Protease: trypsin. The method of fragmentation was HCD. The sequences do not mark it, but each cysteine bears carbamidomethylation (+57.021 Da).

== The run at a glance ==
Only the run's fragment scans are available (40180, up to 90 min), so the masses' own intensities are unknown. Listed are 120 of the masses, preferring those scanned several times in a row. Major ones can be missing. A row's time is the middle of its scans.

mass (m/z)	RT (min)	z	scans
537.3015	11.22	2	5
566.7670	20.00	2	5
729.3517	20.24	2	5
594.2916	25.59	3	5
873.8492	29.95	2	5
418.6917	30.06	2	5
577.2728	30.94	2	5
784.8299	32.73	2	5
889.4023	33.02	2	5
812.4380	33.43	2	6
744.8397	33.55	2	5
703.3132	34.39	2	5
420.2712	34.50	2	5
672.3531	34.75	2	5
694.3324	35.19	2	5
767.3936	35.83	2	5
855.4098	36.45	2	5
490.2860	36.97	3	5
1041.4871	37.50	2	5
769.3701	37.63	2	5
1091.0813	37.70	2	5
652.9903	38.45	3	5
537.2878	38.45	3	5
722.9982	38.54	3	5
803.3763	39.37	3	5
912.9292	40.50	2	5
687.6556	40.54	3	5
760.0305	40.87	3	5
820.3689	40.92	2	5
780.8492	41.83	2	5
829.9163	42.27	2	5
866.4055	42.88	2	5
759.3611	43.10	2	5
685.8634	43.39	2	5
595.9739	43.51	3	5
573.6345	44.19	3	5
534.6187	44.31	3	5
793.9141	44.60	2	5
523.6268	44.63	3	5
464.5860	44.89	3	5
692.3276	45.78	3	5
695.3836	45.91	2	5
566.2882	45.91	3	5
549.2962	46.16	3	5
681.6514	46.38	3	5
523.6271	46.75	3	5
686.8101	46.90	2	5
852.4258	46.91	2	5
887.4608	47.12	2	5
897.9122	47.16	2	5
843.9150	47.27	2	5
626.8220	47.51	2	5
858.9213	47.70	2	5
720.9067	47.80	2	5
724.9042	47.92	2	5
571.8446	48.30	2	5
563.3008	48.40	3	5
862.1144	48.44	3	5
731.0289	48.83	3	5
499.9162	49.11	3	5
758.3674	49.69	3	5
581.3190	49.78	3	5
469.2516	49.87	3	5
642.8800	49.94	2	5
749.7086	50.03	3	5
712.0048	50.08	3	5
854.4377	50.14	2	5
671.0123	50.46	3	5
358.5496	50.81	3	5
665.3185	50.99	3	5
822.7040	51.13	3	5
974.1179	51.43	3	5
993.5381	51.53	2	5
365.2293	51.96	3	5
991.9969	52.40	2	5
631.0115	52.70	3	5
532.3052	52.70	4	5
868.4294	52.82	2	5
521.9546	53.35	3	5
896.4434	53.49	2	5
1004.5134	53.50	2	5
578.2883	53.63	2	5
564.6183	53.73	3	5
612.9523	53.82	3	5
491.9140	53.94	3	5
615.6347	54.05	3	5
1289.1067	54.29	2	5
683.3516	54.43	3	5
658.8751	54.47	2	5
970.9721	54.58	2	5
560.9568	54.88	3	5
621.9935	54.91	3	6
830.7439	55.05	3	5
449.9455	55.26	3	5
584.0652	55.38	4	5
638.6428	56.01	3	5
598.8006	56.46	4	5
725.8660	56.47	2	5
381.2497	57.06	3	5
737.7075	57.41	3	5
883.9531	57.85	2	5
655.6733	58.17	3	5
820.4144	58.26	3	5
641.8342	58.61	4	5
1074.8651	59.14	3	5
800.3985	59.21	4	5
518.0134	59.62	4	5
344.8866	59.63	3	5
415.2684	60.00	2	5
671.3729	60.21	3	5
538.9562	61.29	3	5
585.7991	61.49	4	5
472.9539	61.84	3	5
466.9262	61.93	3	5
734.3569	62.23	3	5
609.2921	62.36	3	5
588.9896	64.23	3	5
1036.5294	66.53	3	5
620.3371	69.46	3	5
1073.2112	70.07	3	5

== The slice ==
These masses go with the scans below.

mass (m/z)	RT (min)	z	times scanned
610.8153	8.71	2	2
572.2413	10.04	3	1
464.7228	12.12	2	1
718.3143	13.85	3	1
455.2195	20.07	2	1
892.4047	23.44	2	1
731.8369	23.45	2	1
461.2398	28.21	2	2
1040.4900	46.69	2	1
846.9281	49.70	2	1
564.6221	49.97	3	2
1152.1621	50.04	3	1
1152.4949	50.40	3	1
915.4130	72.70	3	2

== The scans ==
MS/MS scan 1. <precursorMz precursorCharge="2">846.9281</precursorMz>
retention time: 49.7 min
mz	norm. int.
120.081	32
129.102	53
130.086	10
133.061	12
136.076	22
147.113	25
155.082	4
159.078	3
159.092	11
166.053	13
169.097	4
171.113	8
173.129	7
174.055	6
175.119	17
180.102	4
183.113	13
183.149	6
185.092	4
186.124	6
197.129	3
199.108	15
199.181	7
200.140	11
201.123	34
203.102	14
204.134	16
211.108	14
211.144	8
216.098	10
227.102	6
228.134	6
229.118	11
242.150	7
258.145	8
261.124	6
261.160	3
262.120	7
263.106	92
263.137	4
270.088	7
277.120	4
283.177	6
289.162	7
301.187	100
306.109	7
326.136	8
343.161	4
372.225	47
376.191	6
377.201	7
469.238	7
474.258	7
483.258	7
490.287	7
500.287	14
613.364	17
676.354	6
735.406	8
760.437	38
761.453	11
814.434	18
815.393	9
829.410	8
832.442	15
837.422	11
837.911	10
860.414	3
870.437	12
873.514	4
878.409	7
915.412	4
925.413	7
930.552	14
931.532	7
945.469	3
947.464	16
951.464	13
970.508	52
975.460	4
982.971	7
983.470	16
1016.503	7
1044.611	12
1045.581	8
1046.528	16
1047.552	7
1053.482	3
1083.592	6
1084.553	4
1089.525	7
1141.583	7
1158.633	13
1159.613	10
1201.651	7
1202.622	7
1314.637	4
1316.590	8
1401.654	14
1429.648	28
Peak assignments: 129.102 (y1-H2O); 147.113 (y1); 814.434 (y8-H2O); 1046.528 (y10); 947.464 (y9); 832.442 (y8); 183.113 (b2-NH3); 837.422 (prec-H2O^2+); 200.140 (b2); 837.911 (prec-NH3^2+); 130.086 (y1-NH3); 1159.613 (y11); 258.145 (y2-H2O); 377.201 (y3); 469.238 (b5-CH4SO); 1016.503 (b10); 490.287 (y4); 676.354 (y6); 860.414 (b8)
Peptide candidates:
  AKADM(ox)IVDGVADLTEK selected as M+1 - very strong, 99%

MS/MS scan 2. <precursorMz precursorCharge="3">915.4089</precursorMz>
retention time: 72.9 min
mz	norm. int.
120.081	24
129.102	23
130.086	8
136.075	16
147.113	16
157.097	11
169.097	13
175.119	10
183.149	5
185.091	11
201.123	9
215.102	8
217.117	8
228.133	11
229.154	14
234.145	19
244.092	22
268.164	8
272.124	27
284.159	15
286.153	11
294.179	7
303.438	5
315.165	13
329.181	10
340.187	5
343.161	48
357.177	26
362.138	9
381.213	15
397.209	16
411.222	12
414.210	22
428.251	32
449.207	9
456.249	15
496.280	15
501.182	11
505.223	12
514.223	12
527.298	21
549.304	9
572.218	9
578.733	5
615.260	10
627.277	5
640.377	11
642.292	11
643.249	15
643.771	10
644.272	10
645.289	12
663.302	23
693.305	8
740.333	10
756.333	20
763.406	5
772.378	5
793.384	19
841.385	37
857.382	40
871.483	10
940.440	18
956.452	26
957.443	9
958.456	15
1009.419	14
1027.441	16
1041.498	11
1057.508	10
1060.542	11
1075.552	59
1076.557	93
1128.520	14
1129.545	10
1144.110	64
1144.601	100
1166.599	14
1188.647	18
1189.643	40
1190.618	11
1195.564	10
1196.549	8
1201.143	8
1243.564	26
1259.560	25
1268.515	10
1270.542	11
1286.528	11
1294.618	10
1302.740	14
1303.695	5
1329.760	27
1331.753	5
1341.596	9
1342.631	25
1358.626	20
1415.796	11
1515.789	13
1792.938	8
Peak assignments: none
Peptide candidates: none found

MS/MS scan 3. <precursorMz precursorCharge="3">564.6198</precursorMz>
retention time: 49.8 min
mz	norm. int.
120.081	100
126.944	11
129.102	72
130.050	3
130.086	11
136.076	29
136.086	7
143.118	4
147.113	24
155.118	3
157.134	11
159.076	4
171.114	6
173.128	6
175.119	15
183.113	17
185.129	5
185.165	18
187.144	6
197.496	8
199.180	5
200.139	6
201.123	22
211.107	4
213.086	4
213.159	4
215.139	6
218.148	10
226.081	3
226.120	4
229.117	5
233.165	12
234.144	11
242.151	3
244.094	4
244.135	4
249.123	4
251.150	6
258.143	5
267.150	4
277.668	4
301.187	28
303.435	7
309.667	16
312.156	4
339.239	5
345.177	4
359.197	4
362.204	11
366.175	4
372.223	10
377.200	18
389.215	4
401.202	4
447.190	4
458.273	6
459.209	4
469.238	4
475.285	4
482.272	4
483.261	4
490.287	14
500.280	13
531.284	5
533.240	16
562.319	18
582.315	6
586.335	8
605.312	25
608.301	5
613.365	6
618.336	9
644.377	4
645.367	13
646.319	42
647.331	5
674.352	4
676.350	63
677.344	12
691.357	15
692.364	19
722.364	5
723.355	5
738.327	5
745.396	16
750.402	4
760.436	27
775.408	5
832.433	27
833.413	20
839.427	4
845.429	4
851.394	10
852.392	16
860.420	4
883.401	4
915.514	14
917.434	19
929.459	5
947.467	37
Peak assignments: 129.102 (y1-H2O); 676.350 (y6); 646.319 (b6); 947.467 (y9); 832.433 (y8); 605.312 (y5); 147.113 (y1); 917.434 (b9); 377.200 (y3); 183.113 (b2-NH3); 533.240 (b5); 745.396 (b7); 490.287 (y4); 130.086 (y1-NH3); 200.139 (b2); 258.143 (y2-H2O); 775.408 (y7); 929.459 (y9-H2O); 469.238 (b5-CH4SO); 359.197 (y3-H2O); 860.420 (b8); 401.202 (int(ADLT)); 447.190 (int(ADM(ox)I)); 459.209 (int(DLTE))
Peptide candidates:
  AKADM(ox)IVDGVADLTEK - very strong, 99%

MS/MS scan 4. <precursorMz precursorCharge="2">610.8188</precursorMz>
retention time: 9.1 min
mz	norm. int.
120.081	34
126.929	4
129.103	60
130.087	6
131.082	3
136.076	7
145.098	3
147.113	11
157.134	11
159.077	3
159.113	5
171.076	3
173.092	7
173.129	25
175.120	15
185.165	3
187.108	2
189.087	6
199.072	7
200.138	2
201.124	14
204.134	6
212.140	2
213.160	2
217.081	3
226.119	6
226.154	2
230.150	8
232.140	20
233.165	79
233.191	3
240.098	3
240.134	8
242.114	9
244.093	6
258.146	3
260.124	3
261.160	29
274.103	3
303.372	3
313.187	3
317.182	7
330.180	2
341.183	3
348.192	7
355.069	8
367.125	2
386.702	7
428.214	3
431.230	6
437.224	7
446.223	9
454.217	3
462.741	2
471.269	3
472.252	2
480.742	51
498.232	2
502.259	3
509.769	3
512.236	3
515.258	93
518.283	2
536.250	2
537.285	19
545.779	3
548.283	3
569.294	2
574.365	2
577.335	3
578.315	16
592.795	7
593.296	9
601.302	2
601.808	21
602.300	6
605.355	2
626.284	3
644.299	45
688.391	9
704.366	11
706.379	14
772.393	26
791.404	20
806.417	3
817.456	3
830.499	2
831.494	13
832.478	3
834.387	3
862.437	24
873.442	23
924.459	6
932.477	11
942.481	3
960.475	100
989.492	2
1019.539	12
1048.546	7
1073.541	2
Peak assignments: 960.475 (y9); 515.258 (y5); 233.165 (a2); 480.742 (y9^2+); 644.299 (y6); 120.081 (immonium F); 261.160 (b2); 772.393 (y7); 173.129 (int(IS-CO)); 873.442 (y8); 601.808 (prec-H2O^2+); 232.140 (y2); 537.285 (y10^2+); 175.120 (y1); 201.124 (int(IS)); 706.379 (b6); 446.223 (int(STKE)); 230.150 (int(TK)); 240.134 (int(KE-H2O)); 386.702 (y7^2+); 348.192 (b3); 317.182 (int(STK)); 437.224 (y8^2+); 602.300 (prec-NH3^2+); 431.230 (b4-H2O); 189.087 (int(ST)); 244.093 (int(GEG)); 626.284 (y6-H2O); 428.214 (y8-H2O^2+); 258.146 (int(KE)); 171.076 (int(ST-H2O)); 577.335 (b5); 989.492 (b9); 498.232 (y5-NH3); 330.180 (b3-H2O); 212.140 (int(TK-H2O))
Peptide candidates:
  FISTKEPGEGR - very strong, 99%

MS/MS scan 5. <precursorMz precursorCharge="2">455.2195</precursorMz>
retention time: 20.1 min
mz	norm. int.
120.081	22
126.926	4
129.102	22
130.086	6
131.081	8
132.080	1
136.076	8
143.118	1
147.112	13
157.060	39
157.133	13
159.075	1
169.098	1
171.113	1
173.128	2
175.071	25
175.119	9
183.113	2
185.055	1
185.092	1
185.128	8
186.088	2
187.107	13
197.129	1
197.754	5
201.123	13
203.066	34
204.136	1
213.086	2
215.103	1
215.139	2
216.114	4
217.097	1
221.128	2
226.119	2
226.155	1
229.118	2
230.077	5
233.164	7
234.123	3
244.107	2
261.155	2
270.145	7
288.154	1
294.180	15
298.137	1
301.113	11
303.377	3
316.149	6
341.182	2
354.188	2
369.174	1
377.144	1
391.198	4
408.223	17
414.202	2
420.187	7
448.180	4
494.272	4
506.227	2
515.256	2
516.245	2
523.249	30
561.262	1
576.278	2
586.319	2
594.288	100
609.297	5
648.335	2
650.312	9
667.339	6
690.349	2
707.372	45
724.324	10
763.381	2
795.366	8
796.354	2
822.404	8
Peak assignments: 594.288 (y5); 707.372 (y6); 203.066 (b2); 523.249 (y4); 175.071 (a2); 129.102 (y1-H2O); 120.081 (immonium F); 408.223 (y3); 294.180 (y2); 157.133 (int(IA-CO)); 201.123 (int(DI-CO)); 147.112 (y1); 301.113 (int(ADN)); 822.404 (y7); 185.128 (int(IA)); 130.086 (y1-NH3); 316.149 (b3); 230.077 (int(DN)); 391.198 (y3-NH3); 448.180 (int(ADNF)); 576.278 (y5-H2O); 506.227 (y4-NH3); 354.188 (y6^2+); 229.118 (int(DI)); 690.349 (y6-NH3); 298.137 (b3-H2O); 369.174 (b4-H2O); 377.144 (int(DNF)); 288.154 (a3); 185.055 (b2-H2O)
Peptide candidates:
  SDIADNFK - very strong, 99%

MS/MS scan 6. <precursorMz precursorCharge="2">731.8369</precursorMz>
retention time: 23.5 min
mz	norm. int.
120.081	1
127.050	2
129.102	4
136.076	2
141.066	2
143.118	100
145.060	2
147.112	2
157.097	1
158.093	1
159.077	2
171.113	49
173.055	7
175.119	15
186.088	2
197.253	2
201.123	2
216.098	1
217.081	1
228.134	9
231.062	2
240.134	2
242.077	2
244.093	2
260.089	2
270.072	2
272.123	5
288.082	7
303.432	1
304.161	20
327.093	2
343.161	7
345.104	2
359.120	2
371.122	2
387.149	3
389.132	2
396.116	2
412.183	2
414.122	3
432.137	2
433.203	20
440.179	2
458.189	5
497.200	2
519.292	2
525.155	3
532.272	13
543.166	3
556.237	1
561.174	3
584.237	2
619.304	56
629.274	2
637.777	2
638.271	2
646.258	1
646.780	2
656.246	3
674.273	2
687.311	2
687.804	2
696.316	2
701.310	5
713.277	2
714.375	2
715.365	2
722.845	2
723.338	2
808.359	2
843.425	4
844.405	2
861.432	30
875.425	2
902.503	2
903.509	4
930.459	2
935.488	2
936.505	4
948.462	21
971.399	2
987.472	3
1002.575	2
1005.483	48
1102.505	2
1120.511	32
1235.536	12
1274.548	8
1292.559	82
Peak assignments: 143.118 (a2); 1292.559 (y12); 619.304 (y5); 171.113 (b2); 1005.483 (y9); 1120.511 (y10); 861.432 (y7); 948.462 (y8); 304.161 (y2); 433.203 (y3); 175.119 (y1); 532.272 (y4); 1235.536 (y11); 228.134 (b3); 1274.548 (y12-H2O); 343.161 (b4); 173.055 (int(GD)); 288.082 (int(GDD)); 458.189 (b5); 272.123 (int(VGD)); 129.102 (int(VG-CO)); 843.425 (y7-H2O); 387.149 (int(VGDD)); 987.472 (y9-H2O); 231.062 (int(DD)); 497.200 (b6-H2O); 687.311 (y13-H2O^2+); 1102.505 (y10-H2O); 145.060 (int(GS)); 440.179 (b5-H2O); 713.277 (b8-H2O); 714.375 (y6-H2O); 696.316 (y13^2+); 844.405 (y7-NH3); 260.089 (int(DGS)); 638.271 (y12-NH3^2+); 637.777 (y12-H2O^2+); 127.050 (int(GS-H2O)); 201.123 (int(LS)); 715.365 (y6-NH3); 389.132 (int(DGSE)); 930.459 (y8-H2O); 345.104 (int(GDDG)); 242.077 (int(DGS-H2O)); 687.804 (y13-NH3^2+); 646.780 (y12^2+); 158.093 (y1-NH3); 157.097 (int(VG)); 217.081 (int(SE))
Peptide candidates:
  AVGDDGSELSVEER - very strong, 99%

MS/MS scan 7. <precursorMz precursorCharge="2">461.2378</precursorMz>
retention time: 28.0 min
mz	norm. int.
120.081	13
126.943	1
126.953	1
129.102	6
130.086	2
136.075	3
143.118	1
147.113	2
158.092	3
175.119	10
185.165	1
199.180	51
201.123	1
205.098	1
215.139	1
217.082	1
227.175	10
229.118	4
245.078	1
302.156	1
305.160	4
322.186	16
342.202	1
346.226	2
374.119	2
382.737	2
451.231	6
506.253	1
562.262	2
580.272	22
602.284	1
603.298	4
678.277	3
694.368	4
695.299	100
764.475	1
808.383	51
Peak assignments: 695.299 (y5); 199.180 (a2); 808.383 (y6); 580.272 (y4); 322.186 (y2); 120.081 (immonium F); 227.175 (b2); 175.119 (y1); 451.231 (y3); 305.160 (y2-NH3); 229.118 (int(LD)); 678.277 (y5-NH3); 158.092 (y1-NH3); 374.119 (int(DEE)); 562.262 (y4-H2O); 342.202 (b3); 201.123 (int(LD-CO)); 245.078 (int(DE)); 217.082 (int(DE-CO))
Peptide candidates:
  ILDEEFR - weak, 50%
  LLDEEFR - weak, 50%
Leucine and isoleucine cannot be told apart here.

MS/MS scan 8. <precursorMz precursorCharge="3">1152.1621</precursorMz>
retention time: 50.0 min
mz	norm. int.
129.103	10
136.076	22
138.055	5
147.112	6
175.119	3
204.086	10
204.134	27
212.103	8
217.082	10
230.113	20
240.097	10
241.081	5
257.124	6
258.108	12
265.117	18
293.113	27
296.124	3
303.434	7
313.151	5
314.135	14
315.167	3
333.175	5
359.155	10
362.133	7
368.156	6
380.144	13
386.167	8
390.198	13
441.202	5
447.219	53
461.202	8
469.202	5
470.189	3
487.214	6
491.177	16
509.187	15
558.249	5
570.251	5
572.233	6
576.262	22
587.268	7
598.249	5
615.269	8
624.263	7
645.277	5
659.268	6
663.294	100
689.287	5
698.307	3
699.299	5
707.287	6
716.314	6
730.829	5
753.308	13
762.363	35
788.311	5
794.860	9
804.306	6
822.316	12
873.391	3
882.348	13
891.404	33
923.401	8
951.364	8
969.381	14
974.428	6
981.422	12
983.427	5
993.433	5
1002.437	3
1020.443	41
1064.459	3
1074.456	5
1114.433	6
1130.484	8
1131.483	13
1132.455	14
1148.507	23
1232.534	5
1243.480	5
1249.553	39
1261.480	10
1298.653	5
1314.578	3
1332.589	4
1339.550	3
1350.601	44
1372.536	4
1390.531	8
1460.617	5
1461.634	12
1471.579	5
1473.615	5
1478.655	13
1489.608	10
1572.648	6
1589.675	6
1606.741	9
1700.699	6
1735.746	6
Peak assignments: 663.294 (y7); 447.219 (y5); 1350.601 (y13); 1020.443 (y10); 1249.553 (y12); 762.363 (y8); 891.404 (y9); 204.134 (y2); 293.113 (b2); 1148.507 (y11); 576.262 (y6); 136.076 (immonium Y); 230.113 (int(TQ)); 265.117 (a2); 491.177 (b4-H2O); 509.187 (b4); 314.135 (int(SEP)); 969.381 (b8); 1132.455 (b9); 753.308 (int(PTDFYE)); 390.198 (y4); 380.144 (b3); 1478.655 (y14); 1131.483 (y11-NH3); 258.108 (int(QE)); 822.316 (b7); 1461.634 (y14-NH3); 240.097 (int(QE-H2O)); 1261.480 (b10); 1489.608 (b12); 217.082 (int(ES)); 359.155 (int(TQE)); 129.103 (y1-H2O); 794.860 (y15-H2O^2+); 951.364 (b8-H2O); 1130.484 (y11-H2O); 386.167 (int(QEQ)); 212.103 (int(TQ-H2O)); 461.202 (int(PTDF)); 923.401 (y17-H2O^2+); 1390.531 (b11); 624.263 (int(PTDFY)); 362.133 (b3-H2O); 147.112 (y1); 1114.433 (b9-H2O); 487.214 (int(TQEQ)); 974.428 (y18-NH3^2+); 1735.746 (y16); 368.156 (int(QEQ-H2O)); 257.124 (int(QQ)); 1572.648 (b13-H2O); 804.306 (b7-H2O); 1700.699 (b14-H2O); 707.287 (b6); 730.829 (y14-H2O^2+); 1471.579 (b12-H2O); 558.249 (y6-H2O); 1232.534 (y12-NH3); 1243.480 (b10-H2O); 645.277 (y7-H2O); 333.175 (y3); 1332.589 (y13-H2O); 1002.437 (y10-H2O); 315.167 (y3-H2O); 296.124 (int(SEP-H2O)); 873.391 (y9-H2O)
Peptide candidates:
  YESEPTDFYEEVTQEQQTTQEEVSEGGEGK selected as M+1 - very strong, 98%

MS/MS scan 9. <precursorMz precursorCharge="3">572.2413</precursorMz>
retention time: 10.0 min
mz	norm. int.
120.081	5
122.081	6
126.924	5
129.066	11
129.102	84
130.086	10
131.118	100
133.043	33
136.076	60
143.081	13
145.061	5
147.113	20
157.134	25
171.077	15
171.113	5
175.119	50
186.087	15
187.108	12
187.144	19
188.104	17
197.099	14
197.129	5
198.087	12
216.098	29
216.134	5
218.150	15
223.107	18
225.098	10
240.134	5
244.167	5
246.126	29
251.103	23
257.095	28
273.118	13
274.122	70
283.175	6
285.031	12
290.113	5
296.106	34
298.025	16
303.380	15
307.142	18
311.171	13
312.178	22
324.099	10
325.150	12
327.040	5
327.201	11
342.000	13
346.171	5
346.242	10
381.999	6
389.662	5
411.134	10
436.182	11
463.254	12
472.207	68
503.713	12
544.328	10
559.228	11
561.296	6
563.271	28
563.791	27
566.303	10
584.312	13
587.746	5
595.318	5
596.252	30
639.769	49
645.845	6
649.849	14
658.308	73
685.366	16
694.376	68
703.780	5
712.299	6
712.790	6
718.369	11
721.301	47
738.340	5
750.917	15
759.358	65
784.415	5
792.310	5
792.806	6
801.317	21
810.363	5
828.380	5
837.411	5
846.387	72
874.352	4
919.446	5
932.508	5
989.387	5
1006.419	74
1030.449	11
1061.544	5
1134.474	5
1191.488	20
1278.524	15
Peak assignments: 1006.419 (y8); 658.308 (y5); 846.387 (y7); 274.122 (b2); 472.207 (y3); 759.358 (y6); 136.076 (immonium Y); 175.119 (y1); 639.769 (y11^2+); 721.301 (y12^2+); 296.106 (int(CY-CO)); 133.043 (immonium C(cam)); 596.252 (y10^2+); 246.126 (a2); 251.103 (int(YS)); 312.178 (y2); 801.317 (y13^2+); 223.107 (int(YS-CO)); 186.087 (int(GQ)); 1278.524 (y11); 273.118 (int(SGQ)); 503.713 (y8^2+); 187.108 (int(SV)); 436.182 (int(YSGQ)); 559.228 (y9-NH3^2+); 411.134 (int(CYS)); 324.099 (int(CY)); 712.299 (y12-H2O^2+); 792.806 (y13-NH3^2+); 712.790 (y12-NH3^2+); 792.310 (y13-H2O^2+); 828.380 (y7-H2O); 145.061 (int(SG)); 1134.474 (y9); 989.387 (y8-NH3)
Peptide candidates:
  LCYSGQCSTSVCHR - very strong, 99%

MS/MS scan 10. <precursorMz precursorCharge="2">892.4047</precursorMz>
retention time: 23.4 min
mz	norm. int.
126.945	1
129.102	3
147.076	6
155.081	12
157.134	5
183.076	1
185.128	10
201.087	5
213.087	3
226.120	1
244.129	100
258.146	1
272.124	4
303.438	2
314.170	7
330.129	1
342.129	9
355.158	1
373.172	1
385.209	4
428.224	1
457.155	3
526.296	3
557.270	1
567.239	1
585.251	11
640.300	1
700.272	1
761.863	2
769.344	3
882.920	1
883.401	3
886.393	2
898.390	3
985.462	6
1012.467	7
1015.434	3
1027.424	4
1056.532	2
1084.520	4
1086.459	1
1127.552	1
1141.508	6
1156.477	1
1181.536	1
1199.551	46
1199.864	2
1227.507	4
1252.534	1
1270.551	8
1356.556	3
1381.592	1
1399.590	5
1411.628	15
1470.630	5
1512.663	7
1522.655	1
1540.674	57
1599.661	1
Peak assignments: 244.129 (y3); 1540.674 (b14); 1199.551 (b11); 1411.628 (b13); 155.081 (int(PG)); 585.251 (y6); 185.128 (b2); 342.129 (int(PDE)); 1270.551 (y12); 1012.467 (y10); 314.170 (b3); 1141.508 (y11); 985.462 (b9); 147.076 (y2); 157.134 (a2); 1470.630 (y14); 1399.590 (y13); 201.087 (int(AE)); 1084.520 (b10); 385.209 (b4); 272.124 (int(AEA)); 213.087 (int(DP)); 883.401 (prec-H2O^2+); 457.155 (int(DPDE)); 1056.532 (a10); 1599.661 (y15); 373.172 (y4); 1381.592 (y13-H2O); 183.076 (int(AE-H2O)); 330.129 (int(EAE)); 567.239 (y6-H2O); 1181.536 (b11-H2O); 1252.534 (y12-H2O); 1522.655 (b14-H2O); 226.120 (y3-H2O); 700.272 (y7); 355.158 (y4-H2O); 428.224 (int(GRVD))
Peptide candidates:
  LAEAEEEGRVDPDEPGA - very strong, 99%

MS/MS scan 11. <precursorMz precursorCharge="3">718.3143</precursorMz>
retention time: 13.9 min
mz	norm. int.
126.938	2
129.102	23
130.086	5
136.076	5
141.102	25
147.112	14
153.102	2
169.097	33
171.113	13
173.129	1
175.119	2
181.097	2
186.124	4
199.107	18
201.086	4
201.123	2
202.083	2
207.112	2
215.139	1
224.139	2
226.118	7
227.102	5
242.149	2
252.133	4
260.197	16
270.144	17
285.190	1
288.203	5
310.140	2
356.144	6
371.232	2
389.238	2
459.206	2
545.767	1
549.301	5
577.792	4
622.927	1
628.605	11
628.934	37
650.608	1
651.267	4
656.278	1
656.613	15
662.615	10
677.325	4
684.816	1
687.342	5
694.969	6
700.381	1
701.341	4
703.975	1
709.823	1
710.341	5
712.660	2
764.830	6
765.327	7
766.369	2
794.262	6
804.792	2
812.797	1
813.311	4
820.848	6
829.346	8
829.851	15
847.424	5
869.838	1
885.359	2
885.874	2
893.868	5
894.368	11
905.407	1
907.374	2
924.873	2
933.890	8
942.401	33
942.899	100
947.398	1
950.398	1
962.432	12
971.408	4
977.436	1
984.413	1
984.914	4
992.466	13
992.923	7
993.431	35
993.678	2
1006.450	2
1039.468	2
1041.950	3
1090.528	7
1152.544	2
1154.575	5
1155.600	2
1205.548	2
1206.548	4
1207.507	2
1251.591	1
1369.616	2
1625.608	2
Peak assignments: 942.401 (y15^2+); 169.097 (b2); 141.102 (a2); 129.102 (y1-H2O); 270.144 (b3); 260.197 (y2); 829.851 (y13^2+ isotope); 147.112 (y1); 962.432 (y8); 894.368 (y14^2+ isotope); 933.890 (y15-NH3^2+); 829.346 (y13^2+); 992.923 (y16^2+); 1090.528 (y9); 765.327 (y12^2+ isotope); 764.830 (y12^2+); 794.262 (int(PEECYD)); 356.144 (int(PEE)); 136.076 (immonium Y); 130.086 (y1-NH3); 893.868 (y14^2+); 252.133 (b3-H2O); 677.325 (y5); 371.232 (y3-H2O); 885.359 (y14-NH3^2+); 242.149 (a3); 1205.548 (y10); 389.238 (y3); 545.767 (y9^2+); 905.407 (y7); 684.816 (y11^2+); 984.413 (y16-NH3^2+)
Peptide candidates:
  APTPEECYDKGNNCQELK - very strong, 99%

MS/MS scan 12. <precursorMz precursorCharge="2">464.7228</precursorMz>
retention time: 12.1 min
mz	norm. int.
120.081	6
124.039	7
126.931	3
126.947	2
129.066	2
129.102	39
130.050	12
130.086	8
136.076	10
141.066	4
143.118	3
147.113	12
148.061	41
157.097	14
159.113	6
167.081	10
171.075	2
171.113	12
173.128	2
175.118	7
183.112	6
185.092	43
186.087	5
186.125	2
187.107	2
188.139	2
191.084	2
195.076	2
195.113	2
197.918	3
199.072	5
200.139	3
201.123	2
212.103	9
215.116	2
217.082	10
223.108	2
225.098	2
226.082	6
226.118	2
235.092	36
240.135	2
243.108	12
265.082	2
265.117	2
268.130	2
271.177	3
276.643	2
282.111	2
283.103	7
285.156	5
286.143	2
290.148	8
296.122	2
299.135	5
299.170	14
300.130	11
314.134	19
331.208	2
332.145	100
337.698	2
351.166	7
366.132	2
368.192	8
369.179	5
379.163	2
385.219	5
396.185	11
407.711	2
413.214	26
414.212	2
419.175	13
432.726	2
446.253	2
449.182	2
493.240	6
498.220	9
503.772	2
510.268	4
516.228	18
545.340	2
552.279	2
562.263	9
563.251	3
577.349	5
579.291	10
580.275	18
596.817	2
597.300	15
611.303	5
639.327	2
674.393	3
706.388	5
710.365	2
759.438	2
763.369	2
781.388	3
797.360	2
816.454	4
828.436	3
Peak assignments: 332.145 (y3); 185.092 (int(PS)); 148.061 (y1); 235.092 (y2); 413.214 (b4); 314.134 (y3-H2O); 580.275 (b6-NH3); 516.228 (y5); 597.300 (b6); 157.097 (int(PS-CO)); 299.170 (b3); 419.175 (y4); 171.113 (b2); 243.108 (int(QN)); 130.050 (y1-H2O); 300.130 (int(GQN)); 396.185 (b4-NH3); 167.081 (int(PS-H2O)); 217.082 (y2-H2O); 579.291 (b6-H2O); 212.103 (int(NP)); 498.220 (y5-H2O); 493.240 (b5-NH3); 385.219 (a4); 186.087 (int(GQ)); 299.135 (int(NPS)); 369.179 (int(PSPS)); 510.268 (b5); 781.388 (b8); 143.118 (a2); 271.177 (a3); 215.116 (int(QN-CO)); 763.369 (b8-H2O)
Peptide candidates:
  LGQNPSPSE - very strong, 99%

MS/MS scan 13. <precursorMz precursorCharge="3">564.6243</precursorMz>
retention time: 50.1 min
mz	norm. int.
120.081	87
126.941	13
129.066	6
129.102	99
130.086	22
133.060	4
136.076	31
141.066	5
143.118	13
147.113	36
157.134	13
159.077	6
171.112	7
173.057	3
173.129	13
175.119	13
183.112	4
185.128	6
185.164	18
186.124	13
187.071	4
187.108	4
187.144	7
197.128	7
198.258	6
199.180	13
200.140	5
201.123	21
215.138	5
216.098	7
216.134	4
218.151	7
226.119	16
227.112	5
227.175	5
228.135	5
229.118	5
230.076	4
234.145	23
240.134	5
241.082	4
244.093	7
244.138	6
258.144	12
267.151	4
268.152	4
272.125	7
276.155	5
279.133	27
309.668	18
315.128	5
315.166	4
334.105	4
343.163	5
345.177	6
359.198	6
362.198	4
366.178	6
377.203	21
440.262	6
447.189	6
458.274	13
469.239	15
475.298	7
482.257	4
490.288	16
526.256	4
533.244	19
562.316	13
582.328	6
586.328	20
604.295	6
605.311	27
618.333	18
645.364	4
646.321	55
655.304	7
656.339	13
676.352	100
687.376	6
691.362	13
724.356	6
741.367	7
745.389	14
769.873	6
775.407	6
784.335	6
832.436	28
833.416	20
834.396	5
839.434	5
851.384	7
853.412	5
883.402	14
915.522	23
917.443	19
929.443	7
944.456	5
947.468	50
The same precursor as scan 3 and at about the same time. Shared peaks include scan 3's b9, y1, y3, y4, y5, y6, y8 and y9.
Peak assignments: 676.352 (y6); 129.102 (y1-H2O); 646.321 (b6); 947.468 (y9); 147.113 (y1); 832.436 (y8); 605.311 (y5); 130.086 (y1-NH3); 377.203 (y3); 917.443 (b9); 533.244 (b5); 490.288 (y4); 469.239 (b5-CH4SO); 745.389 (b7); 258.144 (y2-H2O); 272.125 (int(VDG)); 447.189 (int(ADM(ox)I)); 582.328 (b6-CH4SO); 276.155 (y2); 228.135 (int(GVA)); 343.163 (int(DGVA)); 200.140 (b2); 315.166 (int(KAD)); 183.112 (b2-NH3); 334.105 (int(ADM(ox)))
Peptide candidates:
  AKADM(ox)IVDGVADLTEK - very strong, 99%

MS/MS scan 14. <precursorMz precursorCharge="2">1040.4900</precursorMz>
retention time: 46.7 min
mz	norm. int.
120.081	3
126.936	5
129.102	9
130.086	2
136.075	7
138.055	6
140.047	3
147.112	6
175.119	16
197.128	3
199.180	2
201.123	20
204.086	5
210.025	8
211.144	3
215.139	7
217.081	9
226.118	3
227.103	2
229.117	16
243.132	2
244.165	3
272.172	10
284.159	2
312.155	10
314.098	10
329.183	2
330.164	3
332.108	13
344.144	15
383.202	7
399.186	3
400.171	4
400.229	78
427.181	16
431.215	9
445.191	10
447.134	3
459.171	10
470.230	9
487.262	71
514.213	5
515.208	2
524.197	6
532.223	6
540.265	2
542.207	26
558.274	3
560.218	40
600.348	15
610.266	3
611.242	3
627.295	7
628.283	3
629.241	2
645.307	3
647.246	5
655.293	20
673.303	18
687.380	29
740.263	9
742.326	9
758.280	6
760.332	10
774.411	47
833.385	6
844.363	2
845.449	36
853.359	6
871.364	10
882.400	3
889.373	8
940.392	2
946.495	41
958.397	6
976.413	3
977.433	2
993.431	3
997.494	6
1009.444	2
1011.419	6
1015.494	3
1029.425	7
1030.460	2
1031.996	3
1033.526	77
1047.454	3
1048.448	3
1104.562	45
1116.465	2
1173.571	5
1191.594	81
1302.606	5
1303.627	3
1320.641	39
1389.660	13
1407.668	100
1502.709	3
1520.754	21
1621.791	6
Peak assignments: 1407.668 (y14); 1191.594 (y12); 400.229 (y3); 1033.526 (y10); 487.262 (y4); 774.411 (y7); 1104.562 (y11); 946.495 (y9); 560.218 (b5); 1320.641 (y13); 845.449 (y8); 687.380 (y6); 542.207 (b5-H2O); 1520.754 (y15); 201.123 (a2); 655.293 (b6-H2O); 673.303 (b6); 175.119 (y1); 229.117 (b2); 600.348 (y5); 344.144 (b3); 332.108 (int(DDT)); 1389.660 (y14-H2O); 871.364 (b8-H2O); 459.171 (b4); 445.191 (int(LDDT)); 312.155 (int(DTL-H2O)); 760.332 (b7); 314.098 (int(DDT-H2O)); 470.230 (y4-NH3); 431.215 (int(TLSE)); 217.081 (int(DT)); 742.326 (b7-H2O); 889.373 (b8); 383.202 (y3-NH3); 1029.425 (b10-H2O); 215.139 (int(TL)); 532.223 (a5); 958.397 (b9-H2O); 1621.791 (y16); 1173.571 (y12-H2O); 645.307 (a6); 330.164 (int(DTL)); 1048.448 (b10 isotope); 197.128 (int(TL-H2O)); 976.413 (b9); 226.118 (int(PQ)); 1303.627 (y13-NH3); 1047.454 (b10); 1116.465 (b11-H2O)
Peptide candidates:
  DLDDTLSESASTASSLSPQR - very strong, 99%

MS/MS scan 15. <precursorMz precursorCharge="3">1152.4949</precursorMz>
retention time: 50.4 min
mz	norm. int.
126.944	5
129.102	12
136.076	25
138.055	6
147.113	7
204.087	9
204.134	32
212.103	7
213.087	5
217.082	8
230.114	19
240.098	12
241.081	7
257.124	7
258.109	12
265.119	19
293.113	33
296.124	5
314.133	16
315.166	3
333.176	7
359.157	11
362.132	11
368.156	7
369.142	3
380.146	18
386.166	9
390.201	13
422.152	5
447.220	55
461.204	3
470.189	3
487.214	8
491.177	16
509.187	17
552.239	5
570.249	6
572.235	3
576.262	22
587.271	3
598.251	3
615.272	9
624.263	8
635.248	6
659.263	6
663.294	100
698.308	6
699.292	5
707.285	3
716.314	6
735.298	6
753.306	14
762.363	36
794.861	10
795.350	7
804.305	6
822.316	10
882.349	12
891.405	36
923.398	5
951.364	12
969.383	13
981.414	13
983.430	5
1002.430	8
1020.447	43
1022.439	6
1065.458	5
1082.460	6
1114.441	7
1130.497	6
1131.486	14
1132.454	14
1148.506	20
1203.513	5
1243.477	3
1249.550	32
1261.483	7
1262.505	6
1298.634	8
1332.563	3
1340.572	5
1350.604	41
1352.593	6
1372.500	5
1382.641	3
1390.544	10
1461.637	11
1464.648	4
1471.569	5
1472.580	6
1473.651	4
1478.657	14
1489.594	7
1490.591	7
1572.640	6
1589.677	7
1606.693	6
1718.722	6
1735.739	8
Peak assignments: 663.294 (y7); 447.220 (y5); 1020.447 (y10); 1350.604 (y13); 762.363 (y8); 891.405 (y9); 293.113 (b2); 204.134 (y2); 1249.550 (y12); 136.076 (immonium Y); 576.262 (y6); 1148.506 (y11); 230.114 (int(TQ)); 265.119 (a2); 380.146 (b3); 509.187 (b4); 314.133 (int(SEP)); 491.177 (b4-H2O); 1131.486 (y11-NH3); 1478.657 (y14); 1132.454 (b9); 753.306 (int(PTDFYE)); 969.383 (b8); 390.201 (y4); 240.098 (int(QE-H2O)); 258.109 (int(QE)); 951.364 (b8-H2O); 129.102 (y1-H2O); 359.157 (int(TQE)); 362.132 (b3-H2O); 1461.637 (y14-NH3); 822.316 (b7); 1390.544 (b11); 794.861 (y15-H2O^2+); 386.166 (int(QEQ)); 1002.430 (y10-H2O); 487.214 (int(TQEQ)); 1735.739 (y16); 624.263 (int(PTDFY)); 217.082 (int(ES)); 1490.591 (b12 isotope); 333.176 (y3); 257.124 (int(QQ)); 212.103 (int(TQ-H2O)); 1489.594 (b12); 1261.483 (b10); 1114.441 (b9-H2O); 795.350 (y15-NH3^2+); 147.113 (y1); 1589.677 (y15-NH3); 368.156 (int(QEQ-H2O)); 1130.497 (y11-H2O); 1718.722 (b14); 1472.580 (b12-H2O isotope); 804.305 (b7-H2O); 1572.640 (b13-H2O); 923.398 (y17-H2O^2+); 296.124 (int(SEP-H2O)); 1471.569 (b12-H2O); 1464.648 (y26-NH3^2+); 315.166 (y3-H2O); 1243.477 (b10-H2O); 461.204 (int(PTDF)); 707.285 (b6)
Peptide candidates:
  YESEPTDFYEEVTQEQQTTQEEVSEGGEGK selected as M+2 - strong, 95%

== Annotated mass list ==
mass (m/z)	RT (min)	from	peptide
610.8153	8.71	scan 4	FISTKEPGEGR
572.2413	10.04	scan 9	LCYSGQCSTSVCHR
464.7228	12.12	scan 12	LGQNPSPSE
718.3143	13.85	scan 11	APTPEECYDKGNNCQELK
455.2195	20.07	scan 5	SDIADNFK
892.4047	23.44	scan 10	LAEAEEEGRVDPDEPGA
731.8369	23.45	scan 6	AVGDDGSELSVEER
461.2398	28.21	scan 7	ILDEEFR (I or L uncertain)
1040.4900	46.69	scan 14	DLDDTLSESASTASSLSPQR
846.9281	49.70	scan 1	AKADM(ox)IVDGVADLTEK selected as M+1
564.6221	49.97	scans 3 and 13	AKADM(ox)IVDGVADLTEK
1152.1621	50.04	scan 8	YESEPTDFYEEVTQEQQTTQEEVSEGGEGK selected as M+1
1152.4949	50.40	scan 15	YESEPTDFYEEVTQEQQTTQEEVSEGGEGK selected as M+2
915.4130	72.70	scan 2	no label